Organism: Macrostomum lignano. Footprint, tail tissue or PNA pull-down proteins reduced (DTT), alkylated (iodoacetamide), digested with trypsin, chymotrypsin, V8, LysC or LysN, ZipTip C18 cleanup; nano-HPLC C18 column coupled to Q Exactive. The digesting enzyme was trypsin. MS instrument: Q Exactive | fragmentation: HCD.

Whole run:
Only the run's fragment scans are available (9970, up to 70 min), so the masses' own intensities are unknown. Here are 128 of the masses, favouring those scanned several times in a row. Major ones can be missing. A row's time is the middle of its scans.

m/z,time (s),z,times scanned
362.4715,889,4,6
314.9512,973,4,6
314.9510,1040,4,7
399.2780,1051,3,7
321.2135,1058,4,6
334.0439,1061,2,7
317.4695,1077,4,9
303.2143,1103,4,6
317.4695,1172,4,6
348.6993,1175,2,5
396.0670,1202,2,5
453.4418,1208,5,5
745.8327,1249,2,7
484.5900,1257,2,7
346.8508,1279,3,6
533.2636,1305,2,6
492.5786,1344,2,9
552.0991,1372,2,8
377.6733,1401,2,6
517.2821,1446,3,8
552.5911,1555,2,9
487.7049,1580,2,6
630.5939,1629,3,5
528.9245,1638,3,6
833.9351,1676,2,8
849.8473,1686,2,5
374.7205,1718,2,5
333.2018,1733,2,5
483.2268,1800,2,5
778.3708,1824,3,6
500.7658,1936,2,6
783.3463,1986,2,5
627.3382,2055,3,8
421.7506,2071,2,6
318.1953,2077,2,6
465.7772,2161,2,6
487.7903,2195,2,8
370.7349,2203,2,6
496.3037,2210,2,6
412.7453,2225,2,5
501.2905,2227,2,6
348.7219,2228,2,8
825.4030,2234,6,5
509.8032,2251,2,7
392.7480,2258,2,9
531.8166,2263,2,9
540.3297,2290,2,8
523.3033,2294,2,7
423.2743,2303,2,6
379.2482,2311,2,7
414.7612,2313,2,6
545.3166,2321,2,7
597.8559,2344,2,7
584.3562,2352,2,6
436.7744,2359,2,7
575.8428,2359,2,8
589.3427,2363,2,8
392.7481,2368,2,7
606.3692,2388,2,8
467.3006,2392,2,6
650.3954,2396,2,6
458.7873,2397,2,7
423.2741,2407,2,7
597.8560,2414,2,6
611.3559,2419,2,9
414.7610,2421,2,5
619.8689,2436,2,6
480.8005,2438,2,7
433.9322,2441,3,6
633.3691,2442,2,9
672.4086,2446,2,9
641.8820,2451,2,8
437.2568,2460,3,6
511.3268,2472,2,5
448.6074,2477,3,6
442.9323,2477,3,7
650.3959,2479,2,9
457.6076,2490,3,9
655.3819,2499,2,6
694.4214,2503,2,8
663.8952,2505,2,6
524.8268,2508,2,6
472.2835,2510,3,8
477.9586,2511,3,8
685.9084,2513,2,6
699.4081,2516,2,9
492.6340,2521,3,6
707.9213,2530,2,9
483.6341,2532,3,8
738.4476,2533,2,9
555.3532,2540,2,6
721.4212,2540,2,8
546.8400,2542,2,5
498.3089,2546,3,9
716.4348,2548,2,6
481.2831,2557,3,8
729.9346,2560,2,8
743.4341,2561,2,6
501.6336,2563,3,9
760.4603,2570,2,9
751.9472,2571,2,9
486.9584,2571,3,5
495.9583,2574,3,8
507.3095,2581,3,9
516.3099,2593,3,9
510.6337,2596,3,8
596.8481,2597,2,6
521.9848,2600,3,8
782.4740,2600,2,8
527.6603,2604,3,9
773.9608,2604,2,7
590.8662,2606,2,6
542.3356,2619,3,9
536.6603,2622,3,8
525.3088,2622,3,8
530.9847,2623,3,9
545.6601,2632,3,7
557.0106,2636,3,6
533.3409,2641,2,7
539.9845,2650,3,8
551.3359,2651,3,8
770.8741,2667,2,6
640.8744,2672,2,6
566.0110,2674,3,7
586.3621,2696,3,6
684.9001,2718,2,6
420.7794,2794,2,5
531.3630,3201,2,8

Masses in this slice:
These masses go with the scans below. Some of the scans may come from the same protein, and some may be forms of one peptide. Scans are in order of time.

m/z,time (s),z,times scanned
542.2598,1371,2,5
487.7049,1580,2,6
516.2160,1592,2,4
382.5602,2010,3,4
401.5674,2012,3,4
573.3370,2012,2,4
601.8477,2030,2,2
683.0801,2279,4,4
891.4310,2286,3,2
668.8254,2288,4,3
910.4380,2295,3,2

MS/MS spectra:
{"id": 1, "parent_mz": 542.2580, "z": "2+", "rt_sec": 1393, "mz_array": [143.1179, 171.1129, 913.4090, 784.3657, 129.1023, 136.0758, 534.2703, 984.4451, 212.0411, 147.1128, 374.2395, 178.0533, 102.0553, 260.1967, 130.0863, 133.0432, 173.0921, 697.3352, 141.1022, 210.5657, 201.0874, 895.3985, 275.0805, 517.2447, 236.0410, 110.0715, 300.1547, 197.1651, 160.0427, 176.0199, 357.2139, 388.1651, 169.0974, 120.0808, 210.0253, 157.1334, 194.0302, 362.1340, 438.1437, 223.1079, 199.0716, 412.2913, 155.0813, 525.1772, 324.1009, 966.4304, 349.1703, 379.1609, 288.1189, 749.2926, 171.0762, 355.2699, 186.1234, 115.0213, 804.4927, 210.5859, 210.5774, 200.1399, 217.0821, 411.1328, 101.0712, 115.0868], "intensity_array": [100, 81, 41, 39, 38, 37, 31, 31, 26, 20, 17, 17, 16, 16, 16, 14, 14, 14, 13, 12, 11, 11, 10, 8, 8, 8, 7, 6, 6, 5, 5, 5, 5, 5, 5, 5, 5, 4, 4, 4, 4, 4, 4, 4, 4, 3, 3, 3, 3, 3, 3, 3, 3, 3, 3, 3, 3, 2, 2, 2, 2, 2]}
Ion assignments:
imm(E)	102.0553
y1-H2O	129.1023
y1-NH3	130.0863
imm(C(cam))	133.0432
imm(Y)	136.0758
a2	143.1179
y1	147.1128
b2	171.1129
int. AE-CO	173.0921
int. ES-H2O	199.0716
int. AE	201.0874
int. ES	217.0821
y2	260.1967
int. C[Carbamidomethyl]N	275.0805
int. AES	288.1189
b3	300.1547
int. YC[Carbamidomethyl]	324.1009
y5²⁺	349.1703
y3-NH3	357.2139
y3	374.2395
int. C[Carbamidomethyl]NL	388.1651
int. SYC[Carbamidomethyl]	411.1328
int. YC[Carbamidomethyl]N	438.1437
y4-NH3	517.2447
int. SYC[Carbamidomethyl]N	525.1772
y4	534.2703
y5	697.3352
y6	784.3657
y7-H2O	895.3985
y7	913.4090
y8-H2O	966.4304
y8	984.4451
Candidates, best first:
* VAESYC[Carbamidomethyl]NLK [0.99]

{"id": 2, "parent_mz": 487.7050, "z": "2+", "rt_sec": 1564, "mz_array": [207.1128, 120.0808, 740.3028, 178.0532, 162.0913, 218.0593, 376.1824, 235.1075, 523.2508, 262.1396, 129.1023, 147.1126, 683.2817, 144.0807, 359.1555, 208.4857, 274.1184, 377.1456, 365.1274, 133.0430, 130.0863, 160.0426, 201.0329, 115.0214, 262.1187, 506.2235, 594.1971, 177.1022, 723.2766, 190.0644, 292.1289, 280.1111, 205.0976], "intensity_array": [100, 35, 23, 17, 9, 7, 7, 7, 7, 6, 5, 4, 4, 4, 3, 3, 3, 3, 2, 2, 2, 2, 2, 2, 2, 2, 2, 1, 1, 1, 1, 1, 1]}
Ion assignments:
imm(F)	120.0808
y1-H2O	129.1023
y1-NH3	130.0863
imm(C(cam))	133.0430
y1	147.1126
int. FG-CO	177.1022
int. GC[Carbamidomethyl]-CO	190.0644
int. FG	205.0976
a2	207.1128
int. GC[Carbamidomethyl]	218.0593
b2	235.1075
int. FN	262.1187
y2	262.1396
b3-H2O	274.1184
b3	292.1289
y3-NH3	359.1555
int. FGC[Carbamidomethyl]	365.1274
y3	376.1824
int. FND	377.1456
y4-NH3	506.2235
y4	523.2508
y5	683.2817
y6-NH3	723.2766
y6	740.3028
Candidates, best first:
* SFGC[Carbamidomethyl]FNDK [0.99]

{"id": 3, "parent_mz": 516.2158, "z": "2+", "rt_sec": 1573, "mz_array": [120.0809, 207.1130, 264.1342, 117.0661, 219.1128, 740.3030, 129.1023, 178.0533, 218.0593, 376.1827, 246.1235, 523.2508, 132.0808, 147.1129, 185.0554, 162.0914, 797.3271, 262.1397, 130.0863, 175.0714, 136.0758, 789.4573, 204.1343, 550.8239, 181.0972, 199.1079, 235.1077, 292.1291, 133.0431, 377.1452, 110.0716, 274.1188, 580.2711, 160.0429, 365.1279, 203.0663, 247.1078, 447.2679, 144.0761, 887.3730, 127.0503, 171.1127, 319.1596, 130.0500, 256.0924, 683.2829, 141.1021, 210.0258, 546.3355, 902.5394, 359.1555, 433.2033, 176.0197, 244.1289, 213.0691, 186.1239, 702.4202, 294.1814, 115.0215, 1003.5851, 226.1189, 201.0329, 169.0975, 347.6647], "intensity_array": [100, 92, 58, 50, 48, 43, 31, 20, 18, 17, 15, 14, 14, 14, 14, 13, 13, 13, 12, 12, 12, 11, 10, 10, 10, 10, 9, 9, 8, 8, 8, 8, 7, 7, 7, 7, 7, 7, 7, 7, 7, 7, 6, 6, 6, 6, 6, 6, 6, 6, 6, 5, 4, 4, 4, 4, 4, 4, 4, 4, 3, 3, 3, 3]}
Relative to scan 2, the neutral mass is about 57.02 Da heavier. Recurring here: scan 2's y1, y2, y3, y4, y5 and y6. Moved by the same mass: scan 2's b2 to 292.1291.
Ion assignments:
a1	117.0661
imm(F)	120.0809
y1-H2O	129.1023
y1-NH3	130.0863
imm(C(cam))	133.0431
y1	147.1129
int. GC[Carbamidomethyl]	218.0593
y2-H2O	244.1289
y2	262.1397
a2	264.1342
b2-H2O	274.1188
b2	292.1291
y3-NH3	359.1555
int. FGC[Carbamidomethyl]	365.1279
y3	376.1827
int. FND	377.1452
y4	523.2508
y5	683.2829
y6	740.3030
y7	887.3730
Candidates, best first:
* [Carbamidomethyl]-SFGC[Carbamidomethyl]FNDK [0.75]

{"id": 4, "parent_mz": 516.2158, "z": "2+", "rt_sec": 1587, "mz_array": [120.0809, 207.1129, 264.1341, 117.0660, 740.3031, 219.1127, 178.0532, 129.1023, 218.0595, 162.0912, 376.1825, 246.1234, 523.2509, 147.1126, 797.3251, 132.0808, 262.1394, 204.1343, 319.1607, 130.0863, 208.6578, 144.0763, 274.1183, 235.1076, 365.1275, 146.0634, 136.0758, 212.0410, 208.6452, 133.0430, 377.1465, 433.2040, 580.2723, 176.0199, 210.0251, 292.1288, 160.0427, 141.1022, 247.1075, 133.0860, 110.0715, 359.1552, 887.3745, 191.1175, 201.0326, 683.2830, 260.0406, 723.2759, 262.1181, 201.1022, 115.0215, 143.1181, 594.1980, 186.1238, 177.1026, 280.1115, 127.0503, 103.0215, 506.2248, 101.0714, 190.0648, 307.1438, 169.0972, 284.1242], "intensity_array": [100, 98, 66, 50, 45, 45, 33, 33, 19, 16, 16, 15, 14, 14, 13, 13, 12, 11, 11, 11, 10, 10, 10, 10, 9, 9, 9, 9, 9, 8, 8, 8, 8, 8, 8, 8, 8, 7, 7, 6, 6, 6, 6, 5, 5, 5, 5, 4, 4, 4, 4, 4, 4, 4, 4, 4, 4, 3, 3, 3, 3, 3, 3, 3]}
Compared with scan 2, the neutral mass is about 57.02 Da heavier. Recurring here: scan 2's y1, y2, y3, y4, y5 and y6. Moved by the same mass: scan 2's b2 to 292.1288.
Ion assignments:
a1	117.0660
imm(F)	120.0809
y1-H2O	129.1023
y1-NH3	130.0863
imm(C(cam))	133.0430
y1	147.1126
int. GC[Carbamidomethyl]-CO	190.0648
int. GC[Carbamidomethyl]	218.0595
int. FN	262.1181
y2	262.1394
a2	264.1341
b2-H2O	274.1183
b2	292.1288
y3-NH3	359.1552
int. FGC[Carbamidomethyl]	365.1275
y3	376.1825
int. FND	377.1465
y4-NH3	506.2248
y4	523.2509
y5	683.2830
y6-NH3	723.2759
y6	740.3031
y7	887.3745
Candidates, best first:
* [Carbamidomethyl]-SFGC[Carbamidomethyl]FNDK [0.75]

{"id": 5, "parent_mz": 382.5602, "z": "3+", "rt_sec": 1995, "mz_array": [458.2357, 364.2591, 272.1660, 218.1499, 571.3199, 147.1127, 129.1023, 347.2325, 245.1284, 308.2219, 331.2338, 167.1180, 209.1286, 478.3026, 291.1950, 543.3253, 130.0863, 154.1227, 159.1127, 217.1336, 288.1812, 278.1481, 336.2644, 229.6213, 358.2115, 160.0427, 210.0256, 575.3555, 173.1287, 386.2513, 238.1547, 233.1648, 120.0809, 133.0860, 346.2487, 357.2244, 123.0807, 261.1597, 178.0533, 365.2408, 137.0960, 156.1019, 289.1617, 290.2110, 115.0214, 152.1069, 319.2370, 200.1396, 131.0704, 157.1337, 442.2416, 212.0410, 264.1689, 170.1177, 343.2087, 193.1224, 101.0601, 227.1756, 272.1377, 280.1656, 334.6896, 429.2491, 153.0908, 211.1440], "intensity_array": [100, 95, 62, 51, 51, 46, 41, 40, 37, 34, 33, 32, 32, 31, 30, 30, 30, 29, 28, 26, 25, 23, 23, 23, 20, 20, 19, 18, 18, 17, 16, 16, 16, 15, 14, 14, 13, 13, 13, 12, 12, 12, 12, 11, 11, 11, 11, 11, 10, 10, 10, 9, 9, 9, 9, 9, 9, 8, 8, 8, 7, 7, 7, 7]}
Ion assignments:
imm(F)	120.0809
y1-H2O	129.1023
y1-NH3	130.0863
y1	147.1127
a2	159.1127
y2-H2O	200.1396
y2	218.1499
b4²⁺	229.6213
y5²⁺	288.1812
y3	331.2338
b6²⁺	334.6896
b3	343.2087
int. LPF	358.2115
int. PFLA	429.2491
b4	458.2357
y4	478.3026
a5	543.3253
b5	571.3199
y5	575.3555
Candidates, best first:
* SVRDLPFLAK [0.99]

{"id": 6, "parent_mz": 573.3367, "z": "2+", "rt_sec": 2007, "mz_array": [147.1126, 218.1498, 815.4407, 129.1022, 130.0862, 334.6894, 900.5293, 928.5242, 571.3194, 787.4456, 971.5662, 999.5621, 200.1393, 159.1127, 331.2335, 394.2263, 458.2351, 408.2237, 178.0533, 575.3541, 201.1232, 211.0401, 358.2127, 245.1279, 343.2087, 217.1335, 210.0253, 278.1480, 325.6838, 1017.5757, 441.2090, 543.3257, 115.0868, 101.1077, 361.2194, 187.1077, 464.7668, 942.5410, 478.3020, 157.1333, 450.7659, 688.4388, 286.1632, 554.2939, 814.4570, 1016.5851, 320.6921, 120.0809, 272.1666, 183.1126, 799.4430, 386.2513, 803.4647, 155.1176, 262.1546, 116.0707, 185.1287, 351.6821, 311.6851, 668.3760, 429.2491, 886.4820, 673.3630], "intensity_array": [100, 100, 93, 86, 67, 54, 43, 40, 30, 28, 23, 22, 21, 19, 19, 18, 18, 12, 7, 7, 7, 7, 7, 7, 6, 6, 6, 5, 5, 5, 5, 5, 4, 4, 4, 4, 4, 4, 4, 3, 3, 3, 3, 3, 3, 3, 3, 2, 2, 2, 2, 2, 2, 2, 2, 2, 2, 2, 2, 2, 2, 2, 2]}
The same neutral mass as scan 5, at another charge and at about the same time. Recurring here: scan 5's b4, b5, b6²⁺, y1, y2, y3, y4 and y5.
Ion assignments:
imm(K)	101.1077
imm(F)	120.0809
y1-H2O	129.1022
y1-NH3	130.0862
y1	147.1126
int. LA-CO	157.1333
a2	159.1127
int. LA	185.1287
b2	187.1077
y2-H2O	200.1393
y2-NH3	201.1232
int. PF-CO	217.1335
y2	218.1498
int. PF	245.1279
b5²⁺	286.1632
b6-H2O²⁺	325.6838
y3	331.2335
b6²⁺	334.6894
b3	343.2087
int. LPF	358.2127
b7²⁺	408.2237
int. PFLA	429.2491
b4-NH3	441.2090
b4	458.2351
b8²⁺	464.7668
y4	478.3020
a5	543.3257
b5-NH3	554.2939
b5	571.3194
y5	575.3541
b6	668.3760
y6	688.4388
a7	787.4456
y7	803.4647
b7	815.4407
a8	900.5293
b8	928.5242
y8-NH3	942.5410
a9	971.5662
b9	999.5621
Candidates, best first:
* SVRDLPFLAK [0.99]

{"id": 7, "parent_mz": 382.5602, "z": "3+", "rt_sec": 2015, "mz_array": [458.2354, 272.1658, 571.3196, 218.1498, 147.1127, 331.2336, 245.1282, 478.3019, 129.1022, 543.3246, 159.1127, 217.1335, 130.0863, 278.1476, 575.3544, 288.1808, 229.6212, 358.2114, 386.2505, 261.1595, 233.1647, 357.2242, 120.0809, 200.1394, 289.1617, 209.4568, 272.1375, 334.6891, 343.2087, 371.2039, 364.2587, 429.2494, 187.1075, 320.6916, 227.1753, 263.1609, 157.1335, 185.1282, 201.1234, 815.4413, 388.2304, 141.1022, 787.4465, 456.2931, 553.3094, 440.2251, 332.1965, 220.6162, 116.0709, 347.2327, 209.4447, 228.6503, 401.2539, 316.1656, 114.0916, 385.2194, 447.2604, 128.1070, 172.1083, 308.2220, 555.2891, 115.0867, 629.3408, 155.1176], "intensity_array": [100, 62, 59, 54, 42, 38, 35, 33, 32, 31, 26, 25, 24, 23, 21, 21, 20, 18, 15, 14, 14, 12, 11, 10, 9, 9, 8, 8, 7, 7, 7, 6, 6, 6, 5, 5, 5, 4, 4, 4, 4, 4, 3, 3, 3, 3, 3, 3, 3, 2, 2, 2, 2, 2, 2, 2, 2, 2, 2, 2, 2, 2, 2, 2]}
The same precursor as scan 5 and at about the same time. Recurring here: that scan's b5, b6²⁺, y1, y2, y3, y4, y5 and y5²⁺.
Ion assignments:
imm(F)	120.0809
y1-H2O	129.1022
y1-NH3	130.0863
y1	147.1127
int. LA-CO	157.1335
a2	159.1127
b3²⁺	172.1083
int. LA	185.1282
b2	187.1075
y2-H2O	200.1394
y2-NH3	201.1234
int. PF-CO	217.1335
y2	218.1498
b4-H2O²⁺	220.6162
b4²⁺	229.6212
int. FL-CO	233.1647
int. PF	245.1282
int. FL	261.1595
int. RD	272.1375
y5²⁺	288.1808
y3	331.2336
int. FLA	332.1965
b6²⁺	334.6891
b3	343.2087
int. LPF	358.2114
int. VRD	371.2039
int. RDL	385.2194
int. PFLA	429.2494
b4-H2O	440.2251
b4	458.2354
y4	478.3019
a5	543.3246
b5-H2O	553.3094
b5	571.3196
y5	575.3544
a7	787.4465
b7	815.4413
Candidates, best first:
* SVRDLPFLAK [0.99]

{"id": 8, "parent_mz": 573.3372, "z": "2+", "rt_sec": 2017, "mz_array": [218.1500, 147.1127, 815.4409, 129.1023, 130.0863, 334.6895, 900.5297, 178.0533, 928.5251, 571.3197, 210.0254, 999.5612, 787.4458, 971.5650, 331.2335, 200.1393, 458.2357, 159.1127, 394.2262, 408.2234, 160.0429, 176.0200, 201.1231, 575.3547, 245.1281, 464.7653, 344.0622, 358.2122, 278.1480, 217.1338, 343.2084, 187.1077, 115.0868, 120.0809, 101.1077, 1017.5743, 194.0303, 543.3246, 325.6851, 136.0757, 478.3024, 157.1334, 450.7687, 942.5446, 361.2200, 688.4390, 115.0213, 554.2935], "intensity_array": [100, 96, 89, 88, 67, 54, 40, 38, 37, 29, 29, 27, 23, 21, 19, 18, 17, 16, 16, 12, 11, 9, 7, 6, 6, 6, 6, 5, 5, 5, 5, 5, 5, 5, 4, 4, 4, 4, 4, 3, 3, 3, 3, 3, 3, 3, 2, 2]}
The same precursor as scan 6 and at about the same time. Recurring here: that scan's b8²⁺, b9, y1, y2, y3, y4, y5 and y6.
Ion assignments:
imm(K)	101.1077
imm(F)	120.0809
y1-H2O	129.1023
y1-NH3	130.0863
y1	147.1127
a2	159.1127
b2	187.1077
y2-H2O	200.1393
y2-NH3	201.1231
int. PF-CO	217.1338
y2	218.1500
int. PF	245.1281
b6-H2O²⁺	325.6851
y3	331.2335
b6²⁺	334.6895
b3	343.2084
int. LPF	358.2122
b7²⁺	408.2234
b4	458.2357
b8²⁺	464.7653
y4	478.3024
a5	543.3246
b5-NH3	554.2935
b5	571.3197
y5	575.3547
y6	688.4390
a7	787.4458
b7	815.4409
a8	900.5297
b8	928.5251
y8-NH3	942.5446
a9	971.5650
b9	999.5612
Candidates, best first:
* SVRDLPFLAK [0.99]

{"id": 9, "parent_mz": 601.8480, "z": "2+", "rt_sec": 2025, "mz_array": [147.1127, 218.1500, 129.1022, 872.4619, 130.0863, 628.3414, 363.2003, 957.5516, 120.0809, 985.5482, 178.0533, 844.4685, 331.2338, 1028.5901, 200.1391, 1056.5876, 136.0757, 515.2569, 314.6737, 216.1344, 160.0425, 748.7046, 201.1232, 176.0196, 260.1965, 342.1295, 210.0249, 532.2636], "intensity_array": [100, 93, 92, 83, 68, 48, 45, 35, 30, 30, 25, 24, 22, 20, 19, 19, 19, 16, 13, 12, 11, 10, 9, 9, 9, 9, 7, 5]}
Compared with scan 8, the neutral mass is about 57.02 Da heavier. The peaks in common include that scan's y1, y2 and y3. Shifted by that mass, divided by the ion's charge: scan 8's b4 to 515.2569, b5 to 628.3414, b6²⁺ to 363.2003, b7 to 872.4619, b8 to 985.5482.
Ion assignments:
imm(F)	120.0809
y1-H2O	129.1022
y1-NH3	130.0863
y1	147.1127
y2-H2O	200.1391
y2-NH3	201.1232
a2	216.1344
y2	218.1500
b5²⁺	314.6737
y3	331.2338
b6²⁺	363.2003
b4	515.2569
b5	628.3414
a7	844.4685
b7	872.4619
a8	957.5516
b8	985.5482
a9	1028.5901
b9	1056.5876
Candidates, best first:
* [Carbamidomethyl]-SVRDLPFLAK [0.65]

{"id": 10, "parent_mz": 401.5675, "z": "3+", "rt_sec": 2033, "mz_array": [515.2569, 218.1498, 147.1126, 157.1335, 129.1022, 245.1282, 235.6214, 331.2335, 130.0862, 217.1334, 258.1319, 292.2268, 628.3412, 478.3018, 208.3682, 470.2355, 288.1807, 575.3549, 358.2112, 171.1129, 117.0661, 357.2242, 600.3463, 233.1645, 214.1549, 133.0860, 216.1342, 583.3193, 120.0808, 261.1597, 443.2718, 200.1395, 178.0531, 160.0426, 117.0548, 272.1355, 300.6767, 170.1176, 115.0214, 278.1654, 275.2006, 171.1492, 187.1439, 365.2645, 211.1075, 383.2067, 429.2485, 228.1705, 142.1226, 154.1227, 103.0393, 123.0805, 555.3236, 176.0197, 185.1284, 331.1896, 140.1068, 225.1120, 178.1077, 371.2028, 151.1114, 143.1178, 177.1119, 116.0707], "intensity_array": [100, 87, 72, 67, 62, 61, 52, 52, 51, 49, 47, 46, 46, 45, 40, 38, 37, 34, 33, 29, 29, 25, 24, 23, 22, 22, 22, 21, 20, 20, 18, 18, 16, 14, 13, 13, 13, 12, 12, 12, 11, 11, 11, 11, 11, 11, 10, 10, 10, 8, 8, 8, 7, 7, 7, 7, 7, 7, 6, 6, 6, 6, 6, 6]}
Relative to scan 8, the neutral mass is about 57.02 Da heavier. The peaks in common include scan 8's y1, y2, y3, y4 and y5. Moved by the same mass: that scan's b4 to 515.2569, b5 to 628.3412.
Ion assignments:
a1	117.0661
imm(F)	120.0808
y1-H2O	129.1022
y1-NH3	130.0862
y1	147.1126
int. LA-CO	157.1335
int. LA	185.1284
y2-H2O	200.1395
a2	216.1342
int. PF-CO	217.1334
y2	218.1498
int. FL-CO	233.1645
int. PF	245.1282
b4²⁺	258.1319
int. FL	261.1597
int. RD	272.1355
y5²⁺	288.1807
y3	331.2335
int. LPF	358.2112
int. VRD	371.2028
b3-NH3	383.2067
int. PFLA	429.2485
y4	478.3018
b4	515.2569
y5	575.3549
a5	600.3463
b5	628.3412
Candidates, best first:
* [Carbamidomethyl]-SVRDLPFLAK [0.70]

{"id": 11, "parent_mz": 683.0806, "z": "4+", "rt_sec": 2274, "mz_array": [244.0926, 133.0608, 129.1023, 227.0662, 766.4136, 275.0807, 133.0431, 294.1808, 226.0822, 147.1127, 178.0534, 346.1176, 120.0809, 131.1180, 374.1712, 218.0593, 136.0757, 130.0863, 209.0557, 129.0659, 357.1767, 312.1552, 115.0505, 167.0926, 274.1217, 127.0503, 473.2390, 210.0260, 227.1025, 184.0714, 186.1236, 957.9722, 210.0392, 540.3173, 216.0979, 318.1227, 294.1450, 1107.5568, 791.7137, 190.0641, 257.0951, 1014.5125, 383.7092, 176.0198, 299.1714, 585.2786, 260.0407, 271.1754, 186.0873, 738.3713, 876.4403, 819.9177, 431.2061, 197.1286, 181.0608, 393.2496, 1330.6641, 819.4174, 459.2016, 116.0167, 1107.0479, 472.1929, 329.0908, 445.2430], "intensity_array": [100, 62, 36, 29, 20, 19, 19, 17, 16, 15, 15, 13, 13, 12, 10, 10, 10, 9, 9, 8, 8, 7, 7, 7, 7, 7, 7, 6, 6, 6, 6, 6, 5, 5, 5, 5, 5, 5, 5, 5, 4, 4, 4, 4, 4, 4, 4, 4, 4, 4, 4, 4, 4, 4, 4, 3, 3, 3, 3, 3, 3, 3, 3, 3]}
Ion assignments:
int. GG	115.0505
imm(F)	120.0809
int. GA	129.0659
y1-H2O	129.1023
y1-NH3	130.0863
imm(C(cam))	133.0431
imm(Y)	136.0757
y1	147.1127
int. GGA	186.0873
int. GK	186.1236
int. C[Carbamidomethyl]G-CO	190.0641
y3²⁺	197.1286
a2	216.0979
int. C[Carbamidomethyl]G	218.0593
b2-H2O	226.0822
b2-NH3	227.0662
int. PE	227.1025
b2	244.0926
int. IC[Carbamidomethyl]	274.1217
int. C[Carbamidomethyl]GG	275.0807
y2	294.1808
int. GGAL	299.1714
int. C[Carbamidomethyl]GGA	346.1176
b3	357.1767
int. PEF	374.1712
y6²⁺	383.7092
y3	393.2496
int. QIC[Carbamidomethyl]G	459.2016
int. YNH[Carbamidomethyl]	472.1929
int. PEFV	473.2390
y4	540.3173
int. LYNH[Carbamidomethyl]	585.2786
y19³⁺	738.3713
y6	766.4136
y20³⁺	791.7137
y13²⁺	819.4174
y13²⁺ iso1	819.9177
y14²⁺	876.4403
y15²⁺	957.9722
y16²⁺	1014.5125
y19²⁺	1107.0479
y19²⁺ iso1	1107.5568
y11	1330.6641
Candidates, best first:
* DQIC[Carbamidomethyl]GGALYNH[Carbamidomethyl]IYESGKPEFVFK [0.70]

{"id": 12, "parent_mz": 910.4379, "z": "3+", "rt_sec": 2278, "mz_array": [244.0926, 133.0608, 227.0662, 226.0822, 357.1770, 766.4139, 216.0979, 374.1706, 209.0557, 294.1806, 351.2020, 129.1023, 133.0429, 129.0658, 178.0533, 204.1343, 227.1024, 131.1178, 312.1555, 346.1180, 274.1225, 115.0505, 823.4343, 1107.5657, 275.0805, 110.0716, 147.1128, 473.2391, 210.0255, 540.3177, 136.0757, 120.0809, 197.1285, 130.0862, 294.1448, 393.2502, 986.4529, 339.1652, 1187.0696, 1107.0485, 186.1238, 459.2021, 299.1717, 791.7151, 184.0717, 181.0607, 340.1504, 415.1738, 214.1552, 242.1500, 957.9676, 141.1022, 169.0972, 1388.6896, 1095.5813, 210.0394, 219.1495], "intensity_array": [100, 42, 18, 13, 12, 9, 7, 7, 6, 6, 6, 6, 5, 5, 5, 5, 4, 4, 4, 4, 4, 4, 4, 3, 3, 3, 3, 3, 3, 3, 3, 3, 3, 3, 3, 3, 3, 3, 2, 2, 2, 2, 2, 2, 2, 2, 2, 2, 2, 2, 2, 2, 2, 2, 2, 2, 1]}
Ion assignments:
imm(H)	110.0716
int. GG	115.0505
imm(F)	120.0809
int. GA	129.0658
y1-H2O	129.1023
y1-NH3	130.0862
imm(C(cam))	133.0429
imm(Y)	136.0757
y1	147.1128
y3²⁺	197.1285
int. QI-CO	214.1552
a2	216.0979
b2-H2O	226.0822
b2-NH3	227.0662
int. PE	227.1024
int. QI	242.1500
b2	244.0926
int. IC[Carbamidomethyl]	274.1225
int. C[Carbamidomethyl]GG	275.0805
y2	294.1806
int. GGAL	299.1717
b3-H2O	339.1652
b3-NH3	340.1504
int. C[Carbamidomethyl]GGA	346.1180
b3	357.1770
int. PEF	374.1706
y3	393.2502
int. YNH	415.1738
int. QIC[Carbamidomethyl]G	459.2021
int. PEFV	473.2391
y4	540.3177
y6	766.4139
y20³⁺	791.7151
y15²⁺	957.9676
y9	1095.5813
y19²⁺	1107.0485
y20²⁺	1187.0696
Candidates, best first:
* DQIC[Carbamidomethyl]GGALYNHIYESGK[Carbamidomethyl]PEFVFK [0.25]
* DQIC[Carbamidomethyl]GGALYNHIYESGKPE[Carbamidomethyl]FVFK [0.10]

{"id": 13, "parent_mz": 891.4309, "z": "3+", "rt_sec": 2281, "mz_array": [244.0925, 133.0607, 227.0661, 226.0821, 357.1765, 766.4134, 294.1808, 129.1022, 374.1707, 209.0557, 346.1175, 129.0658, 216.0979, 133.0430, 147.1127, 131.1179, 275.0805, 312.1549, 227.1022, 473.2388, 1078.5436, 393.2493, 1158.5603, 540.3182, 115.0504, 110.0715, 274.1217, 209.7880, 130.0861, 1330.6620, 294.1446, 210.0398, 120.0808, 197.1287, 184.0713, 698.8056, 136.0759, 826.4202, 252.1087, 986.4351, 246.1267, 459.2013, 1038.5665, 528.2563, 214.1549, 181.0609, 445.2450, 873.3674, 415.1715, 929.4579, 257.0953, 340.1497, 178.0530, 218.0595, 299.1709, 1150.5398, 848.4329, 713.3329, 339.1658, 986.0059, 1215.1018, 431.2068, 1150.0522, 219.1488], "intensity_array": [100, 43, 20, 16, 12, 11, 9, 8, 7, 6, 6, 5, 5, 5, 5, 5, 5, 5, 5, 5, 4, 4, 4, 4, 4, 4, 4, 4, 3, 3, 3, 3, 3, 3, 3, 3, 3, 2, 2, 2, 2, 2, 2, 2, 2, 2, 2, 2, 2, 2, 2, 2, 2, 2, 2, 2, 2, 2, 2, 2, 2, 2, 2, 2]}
Ion assignments:
imm(H)	110.0715
int. GG	115.0504
imm(F)	120.0808
int. GA	129.0658
y1-H2O	129.1022
y1-NH3	130.0861
imm(C(cam))	133.0430
imm(Y)	136.0759
y1	147.1127
y3²⁺	197.1287
a2	216.0979
int. C[Carbamidomethyl]G	218.0595
b2-H2O	226.0821
b2-NH3	227.0661
int. PE	227.1022
b2	244.0925
int. IC[Carbamidomethyl]-CO	246.1267
int. NH	252.1087
int. IC[Carbamidomethyl]	274.1217
int. C[Carbamidomethyl]GG	275.0805
y2	294.1808
int. GGAL	299.1709
b3-H2O	339.1658
b3-NH3	340.1497
int. C[Carbamidomethyl]GGA	346.1175
b3	357.1765
int. PEF	374.1707
y3	393.2493
int. YNH	415.1715
int. QIC[Carbamidomethyl]G	459.2013
int. PEFV	473.2388
int. LYNH	528.2563
y4	540.3182
y6	766.4134
y15²⁺	929.4579
y16²⁺	986.0059
y9	1038.5665
y19²⁺	1078.5436
y20-NH3²⁺	1150.0522
y20²⁺	1158.5603
y21²⁺	1215.1018
y11	1330.6620
Candidates, best first:
* DQIC[Carbamidomethyl]GGALYNHIYESGKPEFVFK [0.99]

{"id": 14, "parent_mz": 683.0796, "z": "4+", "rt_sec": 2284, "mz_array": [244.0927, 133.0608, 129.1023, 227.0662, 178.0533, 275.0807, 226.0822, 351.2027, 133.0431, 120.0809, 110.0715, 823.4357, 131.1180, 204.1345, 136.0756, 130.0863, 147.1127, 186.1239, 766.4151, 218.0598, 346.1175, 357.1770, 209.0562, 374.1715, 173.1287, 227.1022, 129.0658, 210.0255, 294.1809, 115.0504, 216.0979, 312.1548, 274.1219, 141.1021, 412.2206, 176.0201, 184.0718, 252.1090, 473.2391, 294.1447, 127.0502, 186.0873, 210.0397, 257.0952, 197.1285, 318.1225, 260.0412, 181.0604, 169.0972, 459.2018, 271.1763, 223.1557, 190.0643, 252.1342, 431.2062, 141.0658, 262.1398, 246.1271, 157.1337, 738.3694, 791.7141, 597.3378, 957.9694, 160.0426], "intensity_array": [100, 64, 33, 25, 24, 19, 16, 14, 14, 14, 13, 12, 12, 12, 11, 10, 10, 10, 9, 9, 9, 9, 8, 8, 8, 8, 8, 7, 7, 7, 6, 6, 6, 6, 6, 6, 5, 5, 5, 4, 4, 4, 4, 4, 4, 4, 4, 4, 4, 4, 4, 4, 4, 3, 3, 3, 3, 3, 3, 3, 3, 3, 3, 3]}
Ion assignments: none made
Candidates, best first: no reliable match

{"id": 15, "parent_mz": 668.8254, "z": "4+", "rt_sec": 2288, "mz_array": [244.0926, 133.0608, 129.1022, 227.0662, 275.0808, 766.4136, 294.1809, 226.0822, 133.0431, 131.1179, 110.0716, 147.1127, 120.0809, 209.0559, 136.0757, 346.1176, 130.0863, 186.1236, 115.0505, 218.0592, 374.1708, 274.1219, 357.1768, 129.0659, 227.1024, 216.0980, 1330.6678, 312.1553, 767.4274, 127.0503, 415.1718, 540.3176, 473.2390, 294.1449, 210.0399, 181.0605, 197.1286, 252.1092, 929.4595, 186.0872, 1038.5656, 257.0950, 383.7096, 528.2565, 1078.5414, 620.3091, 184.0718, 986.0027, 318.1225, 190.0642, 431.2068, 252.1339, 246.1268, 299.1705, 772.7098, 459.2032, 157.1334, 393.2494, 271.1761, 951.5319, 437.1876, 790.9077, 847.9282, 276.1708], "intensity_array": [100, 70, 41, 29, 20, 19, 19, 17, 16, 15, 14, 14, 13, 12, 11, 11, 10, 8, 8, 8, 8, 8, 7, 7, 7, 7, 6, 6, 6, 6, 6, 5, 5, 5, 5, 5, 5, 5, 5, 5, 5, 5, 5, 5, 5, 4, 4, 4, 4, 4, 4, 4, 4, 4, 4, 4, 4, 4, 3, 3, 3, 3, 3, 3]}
Same neutral mass as scan 13, at another charge and at about the same time. Shared peaks include that scan's y3²⁺, y4, y6, y9, y11, y15²⁺, y16²⁺ and y19²⁺.
Ion assignments:
imm(H)	110.0716
int. GG	115.0505
imm(F)	120.0809
int. GA	129.0659
y1-H2O	129.1022
y1-NH3	130.0863
imm(C(cam))	133.0431
imm(Y)	136.0757
y1	147.1127
int. GGA	186.0872
int. GK	186.1236
int. C[Carbamidomethyl]G-CO	190.0642
y3²⁺	197.1286
a2	216.0980
int. C[Carbamidomethyl]G	218.0592
b2-H2O	226.0822
b2-NH3	227.0662
int. PE	227.1024
b2	244.0926
int. IC[Carbamidomethyl]-CO	246.1268
int. NH	252.1092
int. IC[Carbamidomethyl]	274.1219
int. C[Carbamidomethyl]GG	275.0808
y2-H2O	276.1708
y2	294.1809
int. GGAL	299.1705
int. C[Carbamidomethyl]GGA	346.1176
b3	357.1768
int. PEF	374.1708
y6²⁺	383.7096
y3	393.2494
int. YNH	415.1718
int. QIC[Carbamidomethyl]G	459.2032
int. PEFV	473.2390
int. LYNH	528.2565
y4	540.3176
int. PEFVF	620.3091
y6	766.4136
y20³⁺	772.7098
y13²⁺	790.9077
y14²⁺	847.9282
y15²⁺	929.4595
y8	951.5319
y16²⁺	986.0027
y9	1038.5656
y19²⁺	1078.5414
y11	1330.6678
Candidates, best first:
* DQIC[Carbamidomethyl]GGALYNHIYESGKPEFVFK [0.99]

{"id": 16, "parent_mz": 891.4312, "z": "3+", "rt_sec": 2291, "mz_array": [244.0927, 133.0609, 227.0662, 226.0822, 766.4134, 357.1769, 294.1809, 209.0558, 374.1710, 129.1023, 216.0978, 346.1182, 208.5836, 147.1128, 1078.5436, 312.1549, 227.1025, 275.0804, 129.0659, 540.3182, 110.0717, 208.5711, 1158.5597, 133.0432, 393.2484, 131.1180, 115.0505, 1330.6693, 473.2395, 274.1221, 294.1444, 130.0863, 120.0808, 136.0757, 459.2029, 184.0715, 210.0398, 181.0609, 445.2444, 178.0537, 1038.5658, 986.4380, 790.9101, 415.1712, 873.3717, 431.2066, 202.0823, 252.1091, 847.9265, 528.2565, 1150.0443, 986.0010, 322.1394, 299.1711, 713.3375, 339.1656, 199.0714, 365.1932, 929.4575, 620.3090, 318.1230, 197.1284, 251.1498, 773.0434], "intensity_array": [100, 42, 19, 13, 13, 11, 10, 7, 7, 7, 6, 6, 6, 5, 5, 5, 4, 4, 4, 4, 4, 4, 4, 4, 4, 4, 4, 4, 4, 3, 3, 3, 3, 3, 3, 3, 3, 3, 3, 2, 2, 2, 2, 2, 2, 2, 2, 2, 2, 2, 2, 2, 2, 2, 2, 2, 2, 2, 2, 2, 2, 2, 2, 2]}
Same neutral mass as scan 15, in a different charge state and at about the same time. The peaks in common include scan 15's y6, y9, y11, y13²⁺, y14²⁺, y15²⁺, y16²⁺ and y19²⁺.
Ion assignments:
imm(H)	110.0717
int. GG	115.0505
imm(F)	120.0808
int. GA	129.0659
y1-H2O	129.1023
y1-NH3	130.0863
imm(C(cam))	133.0432
imm(Y)	136.0757
y1	147.1128
y3²⁺	197.1284
a2	216.0978
b2-H2O	226.0822
b2-NH3	227.0662
int. PE	227.1025
b2	244.0927
int. HI	251.1498
int. NH	252.1091
int. IC[Carbamidomethyl]	274.1221
int. C[Carbamidomethyl]GG	275.0804
y2	294.1809
int. GGAL	299.1711
b3-H2O	339.1656
int. C[Carbamidomethyl]GGA	346.1182
b3	357.1769
int. NHI	365.1932
int. PEF	374.1710
y3	393.2484
int. YNH	415.1712
int. QIC[Carbamidomethyl]G	459.2029
int. PEFV	473.2395
int. LYNH	528.2565
y4	540.3182
int. PEFVF	620.3090
y6	766.4134
y13²⁺	790.9101
y14²⁺	847.9265
y15²⁺	929.4575
y16²⁺	986.0010
y9	1038.5658
y19²⁺	1078.5436
y20-NH3²⁺	1150.0443
y20²⁺	1158.5597
y11	1330.6693
Candidates, best first:
* DQIC[Carbamidomethyl]GGALYNHIYESGKPEFVFK [0.99]

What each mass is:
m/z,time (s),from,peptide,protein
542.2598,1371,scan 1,VAESYC[Carbamidomethyl]NLK,WSC domain-containing protein (A0A267G580)
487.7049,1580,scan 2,SFGC[Carbamidomethyl]FNDK,WSC domain-containing protein (A0A267G580)
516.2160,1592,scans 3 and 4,[Carbamidomethyl]-SFGC[Carbamidomethyl]FNDK (uncertain),"WSC domain-containing protein (A0A267G580), if the peptide is right"
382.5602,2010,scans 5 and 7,SVRDLPFLAK,WSC domain-containing protein (A0A267G580)
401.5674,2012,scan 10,[Carbamidomethyl]-SVRDLPFLAK (uncertain),"WSC domain-containing protein (A0A267G580), if the peptide is right"
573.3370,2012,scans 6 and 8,SVRDLPFLAK,WSC domain-containing protein (A0A267G580)
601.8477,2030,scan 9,[Carbamidomethyl]-SVRDLPFLAK (uncertain),"WSC domain-containing protein (A0A267G580), if the peptide is right"
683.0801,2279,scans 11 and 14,DQIC[Carbamidomethyl]GGALYNH[Carbamidomethyl]IYESGKPEFVFK (uncertain),"WSC domain-containing protein (A0A267G580), if the peptide is right"
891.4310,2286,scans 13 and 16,DQIC[Carbamidomethyl]GGALYNHIYESGKPEFVFK,WSC domain-containing protein (A0A267G580)
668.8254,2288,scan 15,DQIC[Carbamidomethyl]GGALYNHIYESGKPEFVFK,WSC domain-containing protein (A0A267G580)
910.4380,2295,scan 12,DQIC[Carbamidomethyl]GGALYNHIYESGK[Carbamidomethyl]PEFVFK (only a guess),"WSC domain-containing protein (A0A267G580), if the peptide is right"

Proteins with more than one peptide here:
- Scans 1, 2, 5, 6, 7, 8, 13, 15 and 16: 4 peptides of WSC domain-containing protein (BOX15_Mlig032065g1, A0A267G580). These scans cover residues 699-707 and 713-753 of its 1483 residues. Scans 3, 4, 9, 10, 11 and 12 may belong here too.